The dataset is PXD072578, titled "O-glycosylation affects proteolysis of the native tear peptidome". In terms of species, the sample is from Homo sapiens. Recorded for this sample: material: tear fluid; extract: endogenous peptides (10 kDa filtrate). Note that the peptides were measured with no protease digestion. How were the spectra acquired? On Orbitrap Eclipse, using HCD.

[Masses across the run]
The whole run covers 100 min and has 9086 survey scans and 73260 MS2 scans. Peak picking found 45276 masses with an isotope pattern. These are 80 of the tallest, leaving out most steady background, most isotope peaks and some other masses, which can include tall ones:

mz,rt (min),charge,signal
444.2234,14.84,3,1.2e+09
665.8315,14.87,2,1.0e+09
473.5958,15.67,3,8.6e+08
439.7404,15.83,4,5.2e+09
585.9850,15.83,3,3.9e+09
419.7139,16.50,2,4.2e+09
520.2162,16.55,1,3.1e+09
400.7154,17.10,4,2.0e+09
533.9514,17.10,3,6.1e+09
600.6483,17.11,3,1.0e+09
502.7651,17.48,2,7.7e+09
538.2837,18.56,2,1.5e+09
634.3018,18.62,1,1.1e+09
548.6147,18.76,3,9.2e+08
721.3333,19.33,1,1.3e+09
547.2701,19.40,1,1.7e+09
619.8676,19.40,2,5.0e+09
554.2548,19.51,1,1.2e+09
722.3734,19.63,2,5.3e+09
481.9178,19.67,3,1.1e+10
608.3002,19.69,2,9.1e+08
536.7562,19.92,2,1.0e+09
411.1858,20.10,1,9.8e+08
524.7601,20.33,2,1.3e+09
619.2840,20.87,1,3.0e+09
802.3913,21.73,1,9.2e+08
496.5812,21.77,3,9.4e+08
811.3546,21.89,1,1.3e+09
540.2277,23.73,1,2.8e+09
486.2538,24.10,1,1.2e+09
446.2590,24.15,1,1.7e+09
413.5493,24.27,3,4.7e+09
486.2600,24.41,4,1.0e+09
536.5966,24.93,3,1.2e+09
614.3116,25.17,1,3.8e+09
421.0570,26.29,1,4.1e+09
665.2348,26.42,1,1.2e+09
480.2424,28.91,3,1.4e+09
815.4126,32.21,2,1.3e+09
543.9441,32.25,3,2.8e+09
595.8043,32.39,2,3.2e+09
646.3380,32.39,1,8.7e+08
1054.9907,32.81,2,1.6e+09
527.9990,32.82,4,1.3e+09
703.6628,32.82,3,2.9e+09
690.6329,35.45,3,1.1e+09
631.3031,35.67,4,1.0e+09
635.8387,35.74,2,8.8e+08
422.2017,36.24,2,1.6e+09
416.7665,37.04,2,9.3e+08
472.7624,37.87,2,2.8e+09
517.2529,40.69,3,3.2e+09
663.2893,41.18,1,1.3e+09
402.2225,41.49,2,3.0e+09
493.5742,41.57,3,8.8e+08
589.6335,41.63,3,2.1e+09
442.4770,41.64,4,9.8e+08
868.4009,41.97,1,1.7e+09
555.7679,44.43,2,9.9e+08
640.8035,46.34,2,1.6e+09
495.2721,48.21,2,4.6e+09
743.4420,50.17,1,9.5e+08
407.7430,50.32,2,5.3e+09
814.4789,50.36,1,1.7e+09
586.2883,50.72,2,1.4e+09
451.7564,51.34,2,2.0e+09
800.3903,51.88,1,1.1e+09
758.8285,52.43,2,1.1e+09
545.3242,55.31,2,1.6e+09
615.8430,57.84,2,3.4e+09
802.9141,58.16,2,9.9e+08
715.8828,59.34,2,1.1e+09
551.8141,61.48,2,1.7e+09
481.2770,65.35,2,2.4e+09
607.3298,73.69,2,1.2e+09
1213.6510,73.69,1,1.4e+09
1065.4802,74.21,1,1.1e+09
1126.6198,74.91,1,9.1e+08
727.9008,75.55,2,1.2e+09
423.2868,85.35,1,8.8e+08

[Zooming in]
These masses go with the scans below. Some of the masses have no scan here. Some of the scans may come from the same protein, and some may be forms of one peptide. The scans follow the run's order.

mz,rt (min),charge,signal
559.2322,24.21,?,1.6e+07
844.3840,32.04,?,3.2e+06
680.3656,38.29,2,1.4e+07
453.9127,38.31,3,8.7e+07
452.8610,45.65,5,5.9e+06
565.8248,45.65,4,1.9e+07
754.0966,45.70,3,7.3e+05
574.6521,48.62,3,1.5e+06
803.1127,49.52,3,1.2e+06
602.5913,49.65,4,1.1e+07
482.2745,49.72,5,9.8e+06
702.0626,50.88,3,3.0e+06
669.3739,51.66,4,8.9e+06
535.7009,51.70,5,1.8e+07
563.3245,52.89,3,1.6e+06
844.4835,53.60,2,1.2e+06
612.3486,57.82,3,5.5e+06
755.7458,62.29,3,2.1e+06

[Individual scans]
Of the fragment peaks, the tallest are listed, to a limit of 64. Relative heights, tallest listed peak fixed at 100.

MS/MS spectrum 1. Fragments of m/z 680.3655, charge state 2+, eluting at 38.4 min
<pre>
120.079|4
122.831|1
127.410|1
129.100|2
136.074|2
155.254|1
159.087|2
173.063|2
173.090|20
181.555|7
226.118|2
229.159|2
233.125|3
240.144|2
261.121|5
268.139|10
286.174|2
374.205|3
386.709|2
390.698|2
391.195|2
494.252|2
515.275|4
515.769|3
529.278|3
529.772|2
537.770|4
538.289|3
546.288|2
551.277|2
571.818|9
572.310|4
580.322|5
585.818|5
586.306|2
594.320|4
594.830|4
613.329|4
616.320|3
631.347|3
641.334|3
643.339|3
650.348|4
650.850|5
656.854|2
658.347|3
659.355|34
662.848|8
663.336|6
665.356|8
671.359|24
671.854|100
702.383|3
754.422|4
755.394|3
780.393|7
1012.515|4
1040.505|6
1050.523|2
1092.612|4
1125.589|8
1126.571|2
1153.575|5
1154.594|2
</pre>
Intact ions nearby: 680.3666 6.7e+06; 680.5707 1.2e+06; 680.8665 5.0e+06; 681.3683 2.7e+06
Fragment assignments: p-NH3^2 = 671.854, p-H2O^2 = 671.359, y2 = 173.090, b2 = 268.139, internal PY = 261.121, b9-NH3^2 = 585.818, imm F = 120.079, b8^2 = 537.770, b9^2 = 594.320, b5 = 658.347, internal PY-CO = 233.125, internal PYL = 374.205, y6 = 702.383, y9-NH3^2 = 538.289, a2 = 240.144, y5 = 546.288, y3 = 286.174, imm Y = 136.074
Proposed peptide: [Gln->pyro-Glu]-QRFSRRPYLPG (prob. 95%)
Protein: Opiorphin prepropeptide (OPRPN, Q99935)

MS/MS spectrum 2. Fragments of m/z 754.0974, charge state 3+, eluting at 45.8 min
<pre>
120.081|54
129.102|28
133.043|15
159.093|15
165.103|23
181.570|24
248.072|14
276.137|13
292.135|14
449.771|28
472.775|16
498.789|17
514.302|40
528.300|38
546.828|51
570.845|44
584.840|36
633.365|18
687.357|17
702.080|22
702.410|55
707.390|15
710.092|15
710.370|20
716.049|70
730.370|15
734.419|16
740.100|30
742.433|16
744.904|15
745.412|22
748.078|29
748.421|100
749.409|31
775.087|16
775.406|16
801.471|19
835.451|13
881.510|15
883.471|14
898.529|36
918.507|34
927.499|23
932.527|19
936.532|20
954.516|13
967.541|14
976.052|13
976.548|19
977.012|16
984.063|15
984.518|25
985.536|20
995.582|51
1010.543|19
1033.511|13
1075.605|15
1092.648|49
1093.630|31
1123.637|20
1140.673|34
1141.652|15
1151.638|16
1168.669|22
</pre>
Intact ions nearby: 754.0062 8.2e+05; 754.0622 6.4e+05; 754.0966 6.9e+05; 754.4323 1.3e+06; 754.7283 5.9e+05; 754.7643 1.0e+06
Fragment assignments: p-NH3^3 = 748.421, y8 = 995.582, y9^2 = 546.828, y9 = 1092.648, b9^2 = 528.300, b10^2 = 584.840, y7 = 898.529, a10 = 1140.673, y7^2 = 449.771, b8 = 927.499, b10 = 1168.669, y6 = 801.471, b11^2 = 633.365, b10-NH3 = 1151.638, y9-NH3 = 1075.605, y7-NH3 = 881.510
Proposed peptide: SRRPYLPGQLPPPPLYRPR (prob. 90%)
Protein: Opiorphin prepropeptide (OPRPN, Q99935)

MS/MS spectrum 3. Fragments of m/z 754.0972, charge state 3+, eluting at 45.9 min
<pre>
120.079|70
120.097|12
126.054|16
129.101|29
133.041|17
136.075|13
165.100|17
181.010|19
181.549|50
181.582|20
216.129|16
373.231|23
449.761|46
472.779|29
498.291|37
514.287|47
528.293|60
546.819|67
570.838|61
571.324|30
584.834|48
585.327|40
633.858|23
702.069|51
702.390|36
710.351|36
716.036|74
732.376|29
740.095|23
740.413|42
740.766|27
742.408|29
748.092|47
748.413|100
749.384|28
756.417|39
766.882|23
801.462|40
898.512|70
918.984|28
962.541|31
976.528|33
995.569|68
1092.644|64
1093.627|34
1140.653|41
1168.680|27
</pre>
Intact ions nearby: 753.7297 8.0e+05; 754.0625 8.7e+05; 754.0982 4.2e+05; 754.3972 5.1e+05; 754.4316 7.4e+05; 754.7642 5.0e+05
Same precursor as scan 2 and at about the same time. The peaks in common include scan 2's b10, b10^2, y6, y7, y7^2, y8, y9 and y9^2.
Fragment assignments: p-NH3^3 = 748.413, y7 = 898.512, y8 = 995.569, y9^2 = 546.819, y9 = 1092.644, b9^2 = 528.293, b10^2 = 584.834, p-H2O^3 = 748.092, y7^2 = 449.761, y6 = 801.462, b6-NH3 = 756.417, y8^2 = 498.291, b10 = 1168.680, imm Y = 136.075
Proposed peptide: SRRPYLPGQLPPPPLYRPR (prob. 90%)
Protein: Opiorphin prepropeptide (OPRPN, Q99935)

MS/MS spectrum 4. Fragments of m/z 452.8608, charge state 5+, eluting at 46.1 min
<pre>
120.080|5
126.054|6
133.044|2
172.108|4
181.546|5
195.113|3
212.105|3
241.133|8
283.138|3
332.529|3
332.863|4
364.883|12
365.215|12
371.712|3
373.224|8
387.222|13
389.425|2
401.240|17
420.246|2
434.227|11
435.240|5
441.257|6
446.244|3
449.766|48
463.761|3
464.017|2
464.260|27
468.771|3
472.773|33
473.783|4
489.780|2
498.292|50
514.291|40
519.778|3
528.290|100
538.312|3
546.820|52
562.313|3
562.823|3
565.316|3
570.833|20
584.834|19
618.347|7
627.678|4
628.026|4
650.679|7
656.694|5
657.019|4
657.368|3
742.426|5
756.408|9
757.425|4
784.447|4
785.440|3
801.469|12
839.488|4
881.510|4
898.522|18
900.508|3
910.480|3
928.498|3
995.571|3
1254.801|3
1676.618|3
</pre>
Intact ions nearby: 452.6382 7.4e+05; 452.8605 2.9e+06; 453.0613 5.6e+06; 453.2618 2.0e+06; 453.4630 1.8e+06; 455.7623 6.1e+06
The same neutral mass as scan 3, in a different charge state and at about the same time. Shared peaks include scan 3's b9^2, b10^2, y6, y7, y7^2, y8, y8^2 and y9^2.
Fragment assignments: b9^2 = 528.290, y9^2 = 546.820, y8^2 = 498.292, y7^2 = 449.766, b8^2 = 464.260, b10^2 = 584.834, y7 = 898.522, y6^2 = 401.240, b6^2 = 387.222, y6 = 801.469, y9^3 M+1 = 365.215, y9^3 = 364.883, b6-NH3 = 756.408, y7-NH3^2 = 441.257, y6-NH3 = 784.447, y8^3 M+1 = 332.863, y7-NH3 = 881.510, y9-NH3^2 = 538.312, internal PGQ = 283.138, y8^3 = 332.529, b9-NH3^2 = 519.778, y8 = 995.571, b8-NH3 = 910.480, internal PP = 195.113, y8-NH3^2 = 489.780
Proposed peptide: SRRPYLPGQLPPPPLYRPR (prob. 90%)
Protein: Opiorphin prepropeptide (OPRPN, Q99935)

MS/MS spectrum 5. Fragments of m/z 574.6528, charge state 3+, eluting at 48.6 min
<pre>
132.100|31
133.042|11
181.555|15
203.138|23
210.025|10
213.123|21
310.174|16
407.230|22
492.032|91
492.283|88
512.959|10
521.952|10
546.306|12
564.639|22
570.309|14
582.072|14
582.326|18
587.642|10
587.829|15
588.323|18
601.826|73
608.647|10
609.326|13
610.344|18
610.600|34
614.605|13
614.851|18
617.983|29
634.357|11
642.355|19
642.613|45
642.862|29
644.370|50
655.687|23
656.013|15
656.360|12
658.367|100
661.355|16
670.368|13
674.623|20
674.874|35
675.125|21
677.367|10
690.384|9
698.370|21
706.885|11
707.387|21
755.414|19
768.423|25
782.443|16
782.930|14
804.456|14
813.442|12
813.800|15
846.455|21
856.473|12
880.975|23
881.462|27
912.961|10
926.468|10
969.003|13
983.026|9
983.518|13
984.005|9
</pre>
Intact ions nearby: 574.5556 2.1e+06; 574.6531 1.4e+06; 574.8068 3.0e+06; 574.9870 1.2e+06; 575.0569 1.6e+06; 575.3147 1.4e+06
Fragment assignments: b11^2 = 658.367, b10^2 = 601.826, b5 = 644.370, y4 = 407.230, b12-NH3^2 = 698.370, y2 = 213.123, b13^2 = 755.414, y3 = 310.174, b12^2 = 706.885
Proposed peptide: FSRRPYLPGQLPPPP (prob. 90%)
Protein: Opiorphin prepropeptide (OPRPN, Q99935)

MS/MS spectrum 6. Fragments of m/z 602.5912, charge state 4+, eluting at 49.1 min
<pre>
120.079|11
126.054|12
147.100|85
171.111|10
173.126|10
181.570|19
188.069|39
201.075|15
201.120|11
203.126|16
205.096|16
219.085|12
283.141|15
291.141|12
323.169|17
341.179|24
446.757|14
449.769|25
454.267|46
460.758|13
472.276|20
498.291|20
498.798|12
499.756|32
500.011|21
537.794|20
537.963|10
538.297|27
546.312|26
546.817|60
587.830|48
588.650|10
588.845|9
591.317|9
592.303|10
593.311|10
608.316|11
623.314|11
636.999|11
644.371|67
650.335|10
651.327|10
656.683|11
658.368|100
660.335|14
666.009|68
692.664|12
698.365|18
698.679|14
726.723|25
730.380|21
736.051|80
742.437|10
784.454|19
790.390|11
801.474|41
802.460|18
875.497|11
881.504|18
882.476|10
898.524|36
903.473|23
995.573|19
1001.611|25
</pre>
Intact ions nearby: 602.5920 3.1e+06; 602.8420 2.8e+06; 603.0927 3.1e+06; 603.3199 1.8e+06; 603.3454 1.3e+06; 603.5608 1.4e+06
Compared with scan 2, the neutral mass is about 147.07 Da heavier. The peaks in common include scan 2's y6, y7, y7^2, y8 and y9^2. Shifted by that mass, divided by the ion's charge: scan 2's b10^2 to 658.368 (b11^2 here).
Fragment assignments: b11^2 = 658.368, b5 = 644.371, y9^2 = 546.817, y6 = 801.474, y7 = 898.524, y9-NH3^2 = 538.297, y7^2 = 449.769, b7-NH3 = 903.473, b9^2 = 537.794, y8^2 = 498.291, y8 = 995.573, y6-NH3 = 784.454, y7-NH3 = 881.504, internal PGQ = 283.141, b7^2 = 460.758, imm F = 120.079, b6-NH3 = 790.390, b10-NH3^2 = 593.311
Proposed peptide: FSRRPYLPGQLPPPPLYRPR (prob. 90%)
Protein: Opiorphin prepropeptide (OPRPN, Q99935)

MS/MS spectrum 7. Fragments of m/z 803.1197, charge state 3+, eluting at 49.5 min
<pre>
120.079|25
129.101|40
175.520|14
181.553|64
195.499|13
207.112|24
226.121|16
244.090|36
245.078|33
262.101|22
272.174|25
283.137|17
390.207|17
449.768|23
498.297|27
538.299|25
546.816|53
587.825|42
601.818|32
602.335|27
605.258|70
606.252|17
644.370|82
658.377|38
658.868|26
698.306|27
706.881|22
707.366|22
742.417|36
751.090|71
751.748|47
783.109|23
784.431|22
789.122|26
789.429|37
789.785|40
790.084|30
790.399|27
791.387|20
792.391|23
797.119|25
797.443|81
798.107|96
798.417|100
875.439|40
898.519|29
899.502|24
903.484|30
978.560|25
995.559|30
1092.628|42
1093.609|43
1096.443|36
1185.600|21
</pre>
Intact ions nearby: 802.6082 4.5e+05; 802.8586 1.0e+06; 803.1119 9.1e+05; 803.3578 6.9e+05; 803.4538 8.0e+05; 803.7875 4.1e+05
Same neutral mass as scan 6, in a different charge state and at about the same time. Shared peaks include scan 6's b5, b11^2, y7, y7^2, y8, y8^2 and y9^2.
Fragment assignments: b5 = 644.370, p-NH3^3 = 797.443, y9^2 = 546.816, y9 = 1092.628, b11^2 = 658.377, b6-H2O = 789.429, b10^2 = 601.818, y8 = 995.559, b7-NH3 = 903.484, y7 = 898.519, b6-NH3 = 790.399, y8^2 = 498.297, y11-NH3^2 = 658.868, p-H2O^3 = 797.119, imm F = 120.079, y2 = 272.174, y8-NH3 = 978.560, y9-NH3^2 = 538.299, a2 = 207.112, y7^2 = 449.768, b12^2 = 706.881, y6-NH3 = 784.431, b10-NH3 = 1185.600, internal PGQ = 283.137
Proposed peptide: FSRRPYLPGQLPPPPLYRPR (prob. 90%)
Protein: Opiorphin prepropeptide (OPRPN, Q99935)

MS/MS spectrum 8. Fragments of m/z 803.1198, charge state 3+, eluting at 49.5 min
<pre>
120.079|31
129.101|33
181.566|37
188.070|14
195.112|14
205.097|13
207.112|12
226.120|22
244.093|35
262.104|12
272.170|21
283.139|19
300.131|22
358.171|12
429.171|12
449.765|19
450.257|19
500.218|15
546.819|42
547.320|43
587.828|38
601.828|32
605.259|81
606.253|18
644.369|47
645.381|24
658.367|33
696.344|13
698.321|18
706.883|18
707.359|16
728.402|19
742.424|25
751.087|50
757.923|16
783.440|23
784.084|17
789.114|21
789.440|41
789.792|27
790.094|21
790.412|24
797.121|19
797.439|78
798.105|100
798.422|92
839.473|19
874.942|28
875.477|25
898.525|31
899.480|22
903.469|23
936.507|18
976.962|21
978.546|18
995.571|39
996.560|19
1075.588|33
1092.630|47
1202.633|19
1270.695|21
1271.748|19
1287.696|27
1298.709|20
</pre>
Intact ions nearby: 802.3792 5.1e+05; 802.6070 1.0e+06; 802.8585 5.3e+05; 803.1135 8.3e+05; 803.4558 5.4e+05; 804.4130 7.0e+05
Same precursor as scan 7 and at about the same time. Recurring here: that scan's b11^2, b12^2, y2, y7, y7^2, y8, y9 and y9^2.
Fragment assignments: p-NH3^3 = 797.439, b5 = 644.369, y9 = 1092.630, b4 = 547.320, y9^2 = 546.819, y8 = 995.571, y9-NH3 = 1075.588, b11^2 = 658.367, b10^2 = 601.828, y7 = 898.525, imm F = 120.079, b6-NH3 = 790.412, b7-NH3 = 903.469, y2 = 272.170, b11-NH3 = 1298.709, p-H2O^3 = 797.121, y7^2 = 449.765, b10 = 1202.633, internal PGQ = 283.139, y8-NH3 = 978.546, b12^2 = 706.883, a2 = 207.112
Proposed peptide: FSRRPYLPGQLPPPPLYRPR (prob. 90%)
Protein: Opiorphin prepropeptide (OPRPN, Q99935)

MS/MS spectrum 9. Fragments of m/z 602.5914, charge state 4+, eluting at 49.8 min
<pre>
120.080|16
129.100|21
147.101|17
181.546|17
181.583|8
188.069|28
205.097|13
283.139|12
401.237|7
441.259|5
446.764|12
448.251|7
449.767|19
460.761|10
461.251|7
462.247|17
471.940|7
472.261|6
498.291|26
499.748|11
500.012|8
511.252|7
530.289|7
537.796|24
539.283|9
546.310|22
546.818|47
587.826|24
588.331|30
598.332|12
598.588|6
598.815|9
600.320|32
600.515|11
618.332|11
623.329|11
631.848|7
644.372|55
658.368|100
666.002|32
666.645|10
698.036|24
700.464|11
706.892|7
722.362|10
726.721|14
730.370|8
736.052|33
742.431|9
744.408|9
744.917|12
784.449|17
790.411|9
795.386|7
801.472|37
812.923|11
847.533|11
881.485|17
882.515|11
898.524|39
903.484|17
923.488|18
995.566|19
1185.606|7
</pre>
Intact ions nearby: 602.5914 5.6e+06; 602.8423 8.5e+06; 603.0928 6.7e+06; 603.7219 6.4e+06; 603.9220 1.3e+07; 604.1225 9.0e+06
The same neutral mass as scan 7, in a different charge state and at about the same time. Shared peaks include scan 7's b11^2, b12^2, y7, y7^2, y8, y8^2 and y9^2.
Fragment assignments: b11^2 = 658.368, y9^2 = 546.818, y7 = 898.524, y6 = 801.472, y8^2 = 498.291, b9^2 = 537.796, y7^2 = 449.767, y8 = 995.566, b7-NH3 = 903.484, y6-NH3 = 784.449, imm F = 120.080, internal PGQ = 283.139, p-NH3^4 = 598.332, b7^2 = 460.761, b12^2 = 706.892, b4-NH3 = 530.289, y6^2 = 401.237, b10-NH3 = 1185.606, p-NH3^4 M+1 = 598.588, y7-NH3^2 = 441.259
Proposed peptide: FSRRPYLPGQLPPPPLYRPR (prob. 90%)
Protein: Opiorphin prepropeptide (OPRPN, Q99935)

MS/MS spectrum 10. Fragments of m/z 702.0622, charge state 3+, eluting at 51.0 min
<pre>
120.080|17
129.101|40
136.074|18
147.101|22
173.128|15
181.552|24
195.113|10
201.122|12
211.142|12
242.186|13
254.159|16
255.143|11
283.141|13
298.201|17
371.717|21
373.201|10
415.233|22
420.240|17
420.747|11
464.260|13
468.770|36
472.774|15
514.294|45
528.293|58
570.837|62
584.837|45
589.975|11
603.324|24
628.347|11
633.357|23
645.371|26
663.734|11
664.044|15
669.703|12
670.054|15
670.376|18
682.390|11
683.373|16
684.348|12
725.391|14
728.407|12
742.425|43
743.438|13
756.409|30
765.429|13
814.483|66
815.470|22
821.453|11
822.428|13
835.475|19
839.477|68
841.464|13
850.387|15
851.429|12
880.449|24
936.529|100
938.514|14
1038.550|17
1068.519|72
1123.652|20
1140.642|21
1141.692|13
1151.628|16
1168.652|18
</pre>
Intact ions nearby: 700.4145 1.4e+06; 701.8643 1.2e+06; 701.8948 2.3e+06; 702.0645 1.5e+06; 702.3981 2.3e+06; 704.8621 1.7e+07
Compared with scan 4, the neutral mass is about 156.10 Da lighter. Shared peaks include that scan's b8^2, b9^2 and b10^2. Shifted by that mass, divided by the ion's charge: that scan's y6 to 645.371 (y5 here), y7 to 742.425 (y6 here), y7^2 to 371.717 (y6^2 here), y8 to 839.477 (y7 here), y8^2 to 420.240 (y7^2 here).
Fragment assignments: y8 = 936.529, y7 = 839.477, b9^2 = 528.293, b10^2 = 584.837, y6 = 742.425, y8^2 = 468.770, b6-NH3 = 756.409, y5 = 645.371, b11^2 = 633.357, y6^2 = 371.717, b15^2 = 835.475, imm Y = 136.074, b10 = 1168.652, b9-NH3 = 1038.550, y7^2 = 420.240, b10-NH3 = 1151.628, y2-H2O = 254.159, y6-NH3 = 725.391, internal PGQ = 283.141, b8^2 = 464.260, internal LP = 211.142, y5-NH3 = 628.347, y2-NH3 = 255.143, internal PP = 195.113
Proposed peptide: SRRPYLPGQLPPPPLYRP (prob. 90%)
Protein: Opiorphin prepropeptide (OPRPN, Q99935)

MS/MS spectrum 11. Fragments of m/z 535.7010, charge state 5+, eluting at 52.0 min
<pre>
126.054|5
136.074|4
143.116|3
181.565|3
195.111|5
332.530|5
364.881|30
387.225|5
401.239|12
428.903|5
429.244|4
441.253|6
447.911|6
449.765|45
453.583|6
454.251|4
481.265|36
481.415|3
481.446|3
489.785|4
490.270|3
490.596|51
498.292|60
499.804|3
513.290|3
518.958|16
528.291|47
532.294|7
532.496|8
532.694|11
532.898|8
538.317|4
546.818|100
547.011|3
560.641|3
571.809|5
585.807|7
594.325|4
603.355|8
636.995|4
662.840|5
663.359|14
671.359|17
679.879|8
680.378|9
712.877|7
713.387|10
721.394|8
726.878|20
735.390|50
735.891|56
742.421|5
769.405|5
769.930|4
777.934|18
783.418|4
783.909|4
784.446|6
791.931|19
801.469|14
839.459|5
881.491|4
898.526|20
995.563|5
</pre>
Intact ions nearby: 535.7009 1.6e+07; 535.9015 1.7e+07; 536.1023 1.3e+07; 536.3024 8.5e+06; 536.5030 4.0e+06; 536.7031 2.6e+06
Against scan 8, the neutral mass is about 267.13 Da heavier. The peaks in common include that scan's y7, y7^2 and y9^2. Shifted by that mass, divided by the ion's charge: that scan's b10^2 to 735.390 (b12^2 here), b11^2 to 791.931 (b13^2 here).
Fragment assignments: y9^2 = 546.818, y8^2 = 498.292, b12^2 M+1 = 735.891, b12^3 = 490.596, b12^2 = 735.390, b13^3 = 528.291, y7^2 = 449.765, y9^3 = 364.881, b12-NH3^2 = 726.878, y7 = 898.526, b13^2 = 791.931, b11^2 = 671.359, y6 = 801.469, y6^2 = 401.239, p-NH3^5 M+2 = 532.694, p-NH3^5 M+1 = 532.496, y10^2 = 603.355, p-NH3^5 M+3 = 532.898, b9-NH3^2 = 585.807, p-NH3^5 = 532.294, b11^3 = 447.911, y7-NH3^2 = 441.253, y6-NH3 = 784.446, b10^3 = 428.903, y8^3 = 332.530, internal PP = 195.111, b9^2 = 594.325, imm Y = 136.074, b13-NH3^2 = 783.418, y7-NH3 = 881.491, b14^3 = 560.641
Proposed peptide: [Gln->pyro-Glu]-QRFSRRPYLPGQLPPPPLYRPR (prob. 90%)
Protein: Opiorphin prepropeptide (OPRPN, Q99935)

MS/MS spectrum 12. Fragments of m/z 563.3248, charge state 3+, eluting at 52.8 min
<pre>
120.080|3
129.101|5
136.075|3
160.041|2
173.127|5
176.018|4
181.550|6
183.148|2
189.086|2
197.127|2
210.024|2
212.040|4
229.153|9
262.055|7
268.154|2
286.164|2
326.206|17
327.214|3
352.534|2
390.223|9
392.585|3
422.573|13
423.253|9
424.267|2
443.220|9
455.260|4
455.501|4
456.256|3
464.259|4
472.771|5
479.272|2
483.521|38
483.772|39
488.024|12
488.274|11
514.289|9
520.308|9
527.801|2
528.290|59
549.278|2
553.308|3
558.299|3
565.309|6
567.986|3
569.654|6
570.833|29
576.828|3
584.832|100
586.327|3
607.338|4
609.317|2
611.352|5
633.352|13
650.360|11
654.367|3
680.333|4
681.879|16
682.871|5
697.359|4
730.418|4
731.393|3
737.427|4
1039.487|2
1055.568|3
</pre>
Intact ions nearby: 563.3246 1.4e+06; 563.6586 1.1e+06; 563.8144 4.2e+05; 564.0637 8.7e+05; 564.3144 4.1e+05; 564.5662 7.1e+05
Relative to scan 10, this peptide measures about 416.21 Da lighter. Recurring here: that scan's b8^2, b9^2, b10^2 and b11^2. Moved by the same mass: scan 10's y5 to 229.153 (y2 here), y6 to 326.206 (y3 here), y7 to 423.253 (y4 here), y8 to 520.308 (y5 here).
Fragment assignments: b10^2 = 584.832, b9^2 = 528.290, y3 = 326.206, b12^2 = 681.879, b11^2 = 633.352, y5 = 520.308, y2 = 229.153, y4 = 423.253, b8^2 = 464.259, b8-H2O^2 = 455.260, b13^2 = 730.418, b9 = 1055.568, imm Y = 136.075, b4-H2O = 479.272
Proposed peptide: SRRPYLPGQLPPPPL (prob. 90%)
Protein: Opiorphin prepropeptide (OPRPN, Q99935)

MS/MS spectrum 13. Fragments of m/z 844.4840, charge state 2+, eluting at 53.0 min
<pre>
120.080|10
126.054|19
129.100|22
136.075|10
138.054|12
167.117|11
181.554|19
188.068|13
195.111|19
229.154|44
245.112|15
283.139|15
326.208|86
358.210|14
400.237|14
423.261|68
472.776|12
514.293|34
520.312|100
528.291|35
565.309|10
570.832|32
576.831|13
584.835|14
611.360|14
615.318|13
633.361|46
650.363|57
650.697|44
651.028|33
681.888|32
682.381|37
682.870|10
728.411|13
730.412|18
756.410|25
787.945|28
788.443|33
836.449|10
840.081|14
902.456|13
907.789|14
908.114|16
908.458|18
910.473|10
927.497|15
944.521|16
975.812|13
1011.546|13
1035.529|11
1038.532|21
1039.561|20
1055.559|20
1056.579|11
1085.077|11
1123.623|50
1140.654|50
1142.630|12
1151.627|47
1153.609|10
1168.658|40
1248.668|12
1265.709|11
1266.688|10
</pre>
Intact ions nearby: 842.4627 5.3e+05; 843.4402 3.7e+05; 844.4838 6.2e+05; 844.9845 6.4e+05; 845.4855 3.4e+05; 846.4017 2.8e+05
The same neutral mass as scan 12, at another charge and at about the same time. The peaks in common include scan 12's b10^2, b11^2, b12^2, b13^2, y2, y3, y4 and y5.
Fragment assignments: y5 = 520.312, y3 = 326.208, y4 = 423.261, b10-NH3 = 1151.627, b11^2 = 633.361, y2 = 229.154, b10 = 1168.658, b9^2 = 528.291, b12^2 = 681.888, b6-NH3 = 756.410, b9-NH3 = 1038.532, b9 = 1055.559, internal PP = 195.111, b13^2 = 730.412, internal PGQ = 283.139, b3 = 400.237, b10^2 = 584.835, b11-NH3 = 1248.668, internal PP-CO = 167.117, b11 = 1265.709, imm Y = 136.075
Proposed peptide: SRRPYLPGQLPPPPL (prob. 90%)
Protein: Opiorphin prepropeptide (OPRPN, Q99935)

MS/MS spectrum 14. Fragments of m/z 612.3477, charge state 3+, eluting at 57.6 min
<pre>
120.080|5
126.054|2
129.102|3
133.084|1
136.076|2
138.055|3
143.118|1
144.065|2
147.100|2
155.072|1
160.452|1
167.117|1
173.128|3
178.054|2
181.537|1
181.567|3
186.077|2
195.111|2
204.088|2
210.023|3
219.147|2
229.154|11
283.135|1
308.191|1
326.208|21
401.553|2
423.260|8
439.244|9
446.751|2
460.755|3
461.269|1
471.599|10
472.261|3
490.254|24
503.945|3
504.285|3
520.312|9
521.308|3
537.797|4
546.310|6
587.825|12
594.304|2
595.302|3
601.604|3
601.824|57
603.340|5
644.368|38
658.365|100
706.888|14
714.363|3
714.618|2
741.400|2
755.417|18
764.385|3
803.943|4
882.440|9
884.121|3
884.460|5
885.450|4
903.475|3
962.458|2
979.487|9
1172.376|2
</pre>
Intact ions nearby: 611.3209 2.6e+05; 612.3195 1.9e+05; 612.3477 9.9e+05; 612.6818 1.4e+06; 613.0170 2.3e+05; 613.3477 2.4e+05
Against scan 5, this peptide measures about 113.08 Da heavier. The peaks in common include scan 5's b5, b10^2, b11^2, b12^2 and b13^2. Moved by the same mass: that scan's y2 to 326.208 (y3 here), y3 to 423.260 (y4 here), y4 to 520.312 (y5 here).
Fragment assignments: b11^2 = 658.365, b10^2 = 601.824, b5 = 644.368, y3 = 326.208, b13^2 = 755.417, b12^2 = 706.888, y2 = 229.154, y5 = 520.312, y4 = 423.260, imm F = 120.080, b14^2 = 803.943, b9^2 = 537.797, b7-NH3 = 903.475, b7^2 = 460.755, internal PP = 195.111, imm Y = 136.076, internal PP-CO = 167.117
Proposed peptide: FSRRPYLPGQLPPPPL (prob. 99%)
Protein: Opiorphin prepropeptide (OPRPN, Q99935)

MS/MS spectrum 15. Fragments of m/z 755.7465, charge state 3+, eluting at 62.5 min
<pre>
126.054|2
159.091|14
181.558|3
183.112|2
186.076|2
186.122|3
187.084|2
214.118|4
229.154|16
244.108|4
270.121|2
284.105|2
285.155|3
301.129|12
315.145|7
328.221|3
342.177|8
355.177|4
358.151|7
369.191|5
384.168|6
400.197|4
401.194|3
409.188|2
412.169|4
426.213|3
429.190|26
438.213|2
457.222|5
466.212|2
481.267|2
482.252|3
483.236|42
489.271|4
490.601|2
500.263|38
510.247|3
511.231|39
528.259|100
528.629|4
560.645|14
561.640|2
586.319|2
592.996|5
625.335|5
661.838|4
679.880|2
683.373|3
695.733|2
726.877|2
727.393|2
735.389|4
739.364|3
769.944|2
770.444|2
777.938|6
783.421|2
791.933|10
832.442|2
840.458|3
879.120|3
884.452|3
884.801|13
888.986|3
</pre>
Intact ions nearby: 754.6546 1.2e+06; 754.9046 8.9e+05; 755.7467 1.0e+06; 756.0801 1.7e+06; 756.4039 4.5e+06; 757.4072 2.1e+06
Compared with scan 11, the neutral mass is about 409.25 Da lighter. The peaks in common include that scan's b12^2 and b13^2. Shifted by that mass: scan 11's y7 to 489.271 (y4 here).
Fragment assignments: b13^2 = 791.933, b12^2 = 735.389, y4 = 489.271, b15^2 = 888.986, b14^2 = 840.458, y6 = 683.373, b13-NH3^2 = 783.421, y5 = 586.319, b12-NH3^2 = 726.877
Proposed peptide: [Gln->pyro-Glu]-QRFSRRPYLPGQLPPPPLY (prob. 60%)
Protein: Opiorphin prepropeptide (OPRPN, Q99935), if the peptide is right

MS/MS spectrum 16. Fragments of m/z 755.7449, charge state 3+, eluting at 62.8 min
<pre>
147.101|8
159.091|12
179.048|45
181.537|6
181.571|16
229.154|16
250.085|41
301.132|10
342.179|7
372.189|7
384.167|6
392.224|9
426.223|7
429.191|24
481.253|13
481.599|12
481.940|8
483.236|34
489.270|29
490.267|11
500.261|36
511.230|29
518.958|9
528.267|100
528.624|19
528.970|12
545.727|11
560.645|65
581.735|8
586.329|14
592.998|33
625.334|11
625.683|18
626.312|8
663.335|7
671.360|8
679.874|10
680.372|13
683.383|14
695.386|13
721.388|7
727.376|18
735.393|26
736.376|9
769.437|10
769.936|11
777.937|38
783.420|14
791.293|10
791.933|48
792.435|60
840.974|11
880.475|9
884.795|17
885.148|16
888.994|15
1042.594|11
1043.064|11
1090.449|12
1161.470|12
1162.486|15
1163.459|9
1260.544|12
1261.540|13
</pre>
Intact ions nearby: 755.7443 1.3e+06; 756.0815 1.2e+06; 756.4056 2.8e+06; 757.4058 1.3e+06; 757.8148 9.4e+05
Relative to scan 11, this peptide measures about 409.26 Da lighter. The peaks in common include scan 11's b11^2, b12^2 and b13^2. Shifted by that mass: scan 11's y6 to 392.224 (y3 here), y7 to 489.270 (y4 here).
Fragment assignments: b13^2 M+1 = 792.435, b13^2 = 791.933, y4 = 489.270, b12^2 = 735.393, b15^2 = 888.994, y6 = 683.383, b13-NH3^2 = 783.420, y5 = 586.329, b18^2 = 1042.594, b15-NH3^2 = 880.475, y3 = 392.224, b11^2 = 671.360
Proposed peptide: [Gln->pyro-Glu]-QRFSRRPYLPGQLPPPPLY (prob. 90%)
Protein: Opiorphin prepropeptide (OPRPN, Q99935)

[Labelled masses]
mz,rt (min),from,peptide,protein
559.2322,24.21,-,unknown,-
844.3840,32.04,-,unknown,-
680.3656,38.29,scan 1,[Gln->pyro-Glu]-QRFSRRPYLPG,OPRPN
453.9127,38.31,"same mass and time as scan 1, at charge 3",[Gln->pyro-Glu]-QRFSRRPYLPG,OPRPN
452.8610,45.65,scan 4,SRRPYLPGQLPPPPLYRPR,OPRPN
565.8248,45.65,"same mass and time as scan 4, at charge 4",SRRPYLPGQLPPPPLYRPR,OPRPN
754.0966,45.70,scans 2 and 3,SRRPYLPGQLPPPPLYRPR,OPRPN
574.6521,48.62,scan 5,FSRRPYLPGQLPPPP,OPRPN
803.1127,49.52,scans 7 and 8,FSRRPYLPGQLPPPPLYRPR,OPRPN
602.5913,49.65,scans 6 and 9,FSRRPYLPGQLPPPPLYRPR,OPRPN
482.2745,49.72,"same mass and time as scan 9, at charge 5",FSRRPYLPGQLPPPPLYRPR,OPRPN
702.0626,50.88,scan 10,SRRPYLPGQLPPPPLYRP,OPRPN
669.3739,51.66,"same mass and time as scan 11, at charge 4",[Gln->pyro-Glu]-QRFSRRPYLPGQLPPPPLYRPR,OPRPN
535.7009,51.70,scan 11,[Gln->pyro-Glu]-QRFSRRPYLPGQLPPPPLYRPR,OPRPN
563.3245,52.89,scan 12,SRRPYLPGQLPPPPL,OPRPN
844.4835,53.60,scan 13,SRRPYLPGQLPPPPL,OPRPN
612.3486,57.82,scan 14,FSRRPYLPGQLPPPPL,OPRPN
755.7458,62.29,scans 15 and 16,[Gln->pyro-Glu]-QRFSRRPYLPGQLPPPPLY,OPRPN

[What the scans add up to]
- Scans 1, 2, 3, 4, 5, 6, 7, 8, 9, 10, 11, 12, 13, 14 and 16: 9 peptides of Opiorphin prepropeptide (OPRPN, Q99935). These scans cover residues 22-43 of its 248 residues. Scan 15 may belong here too.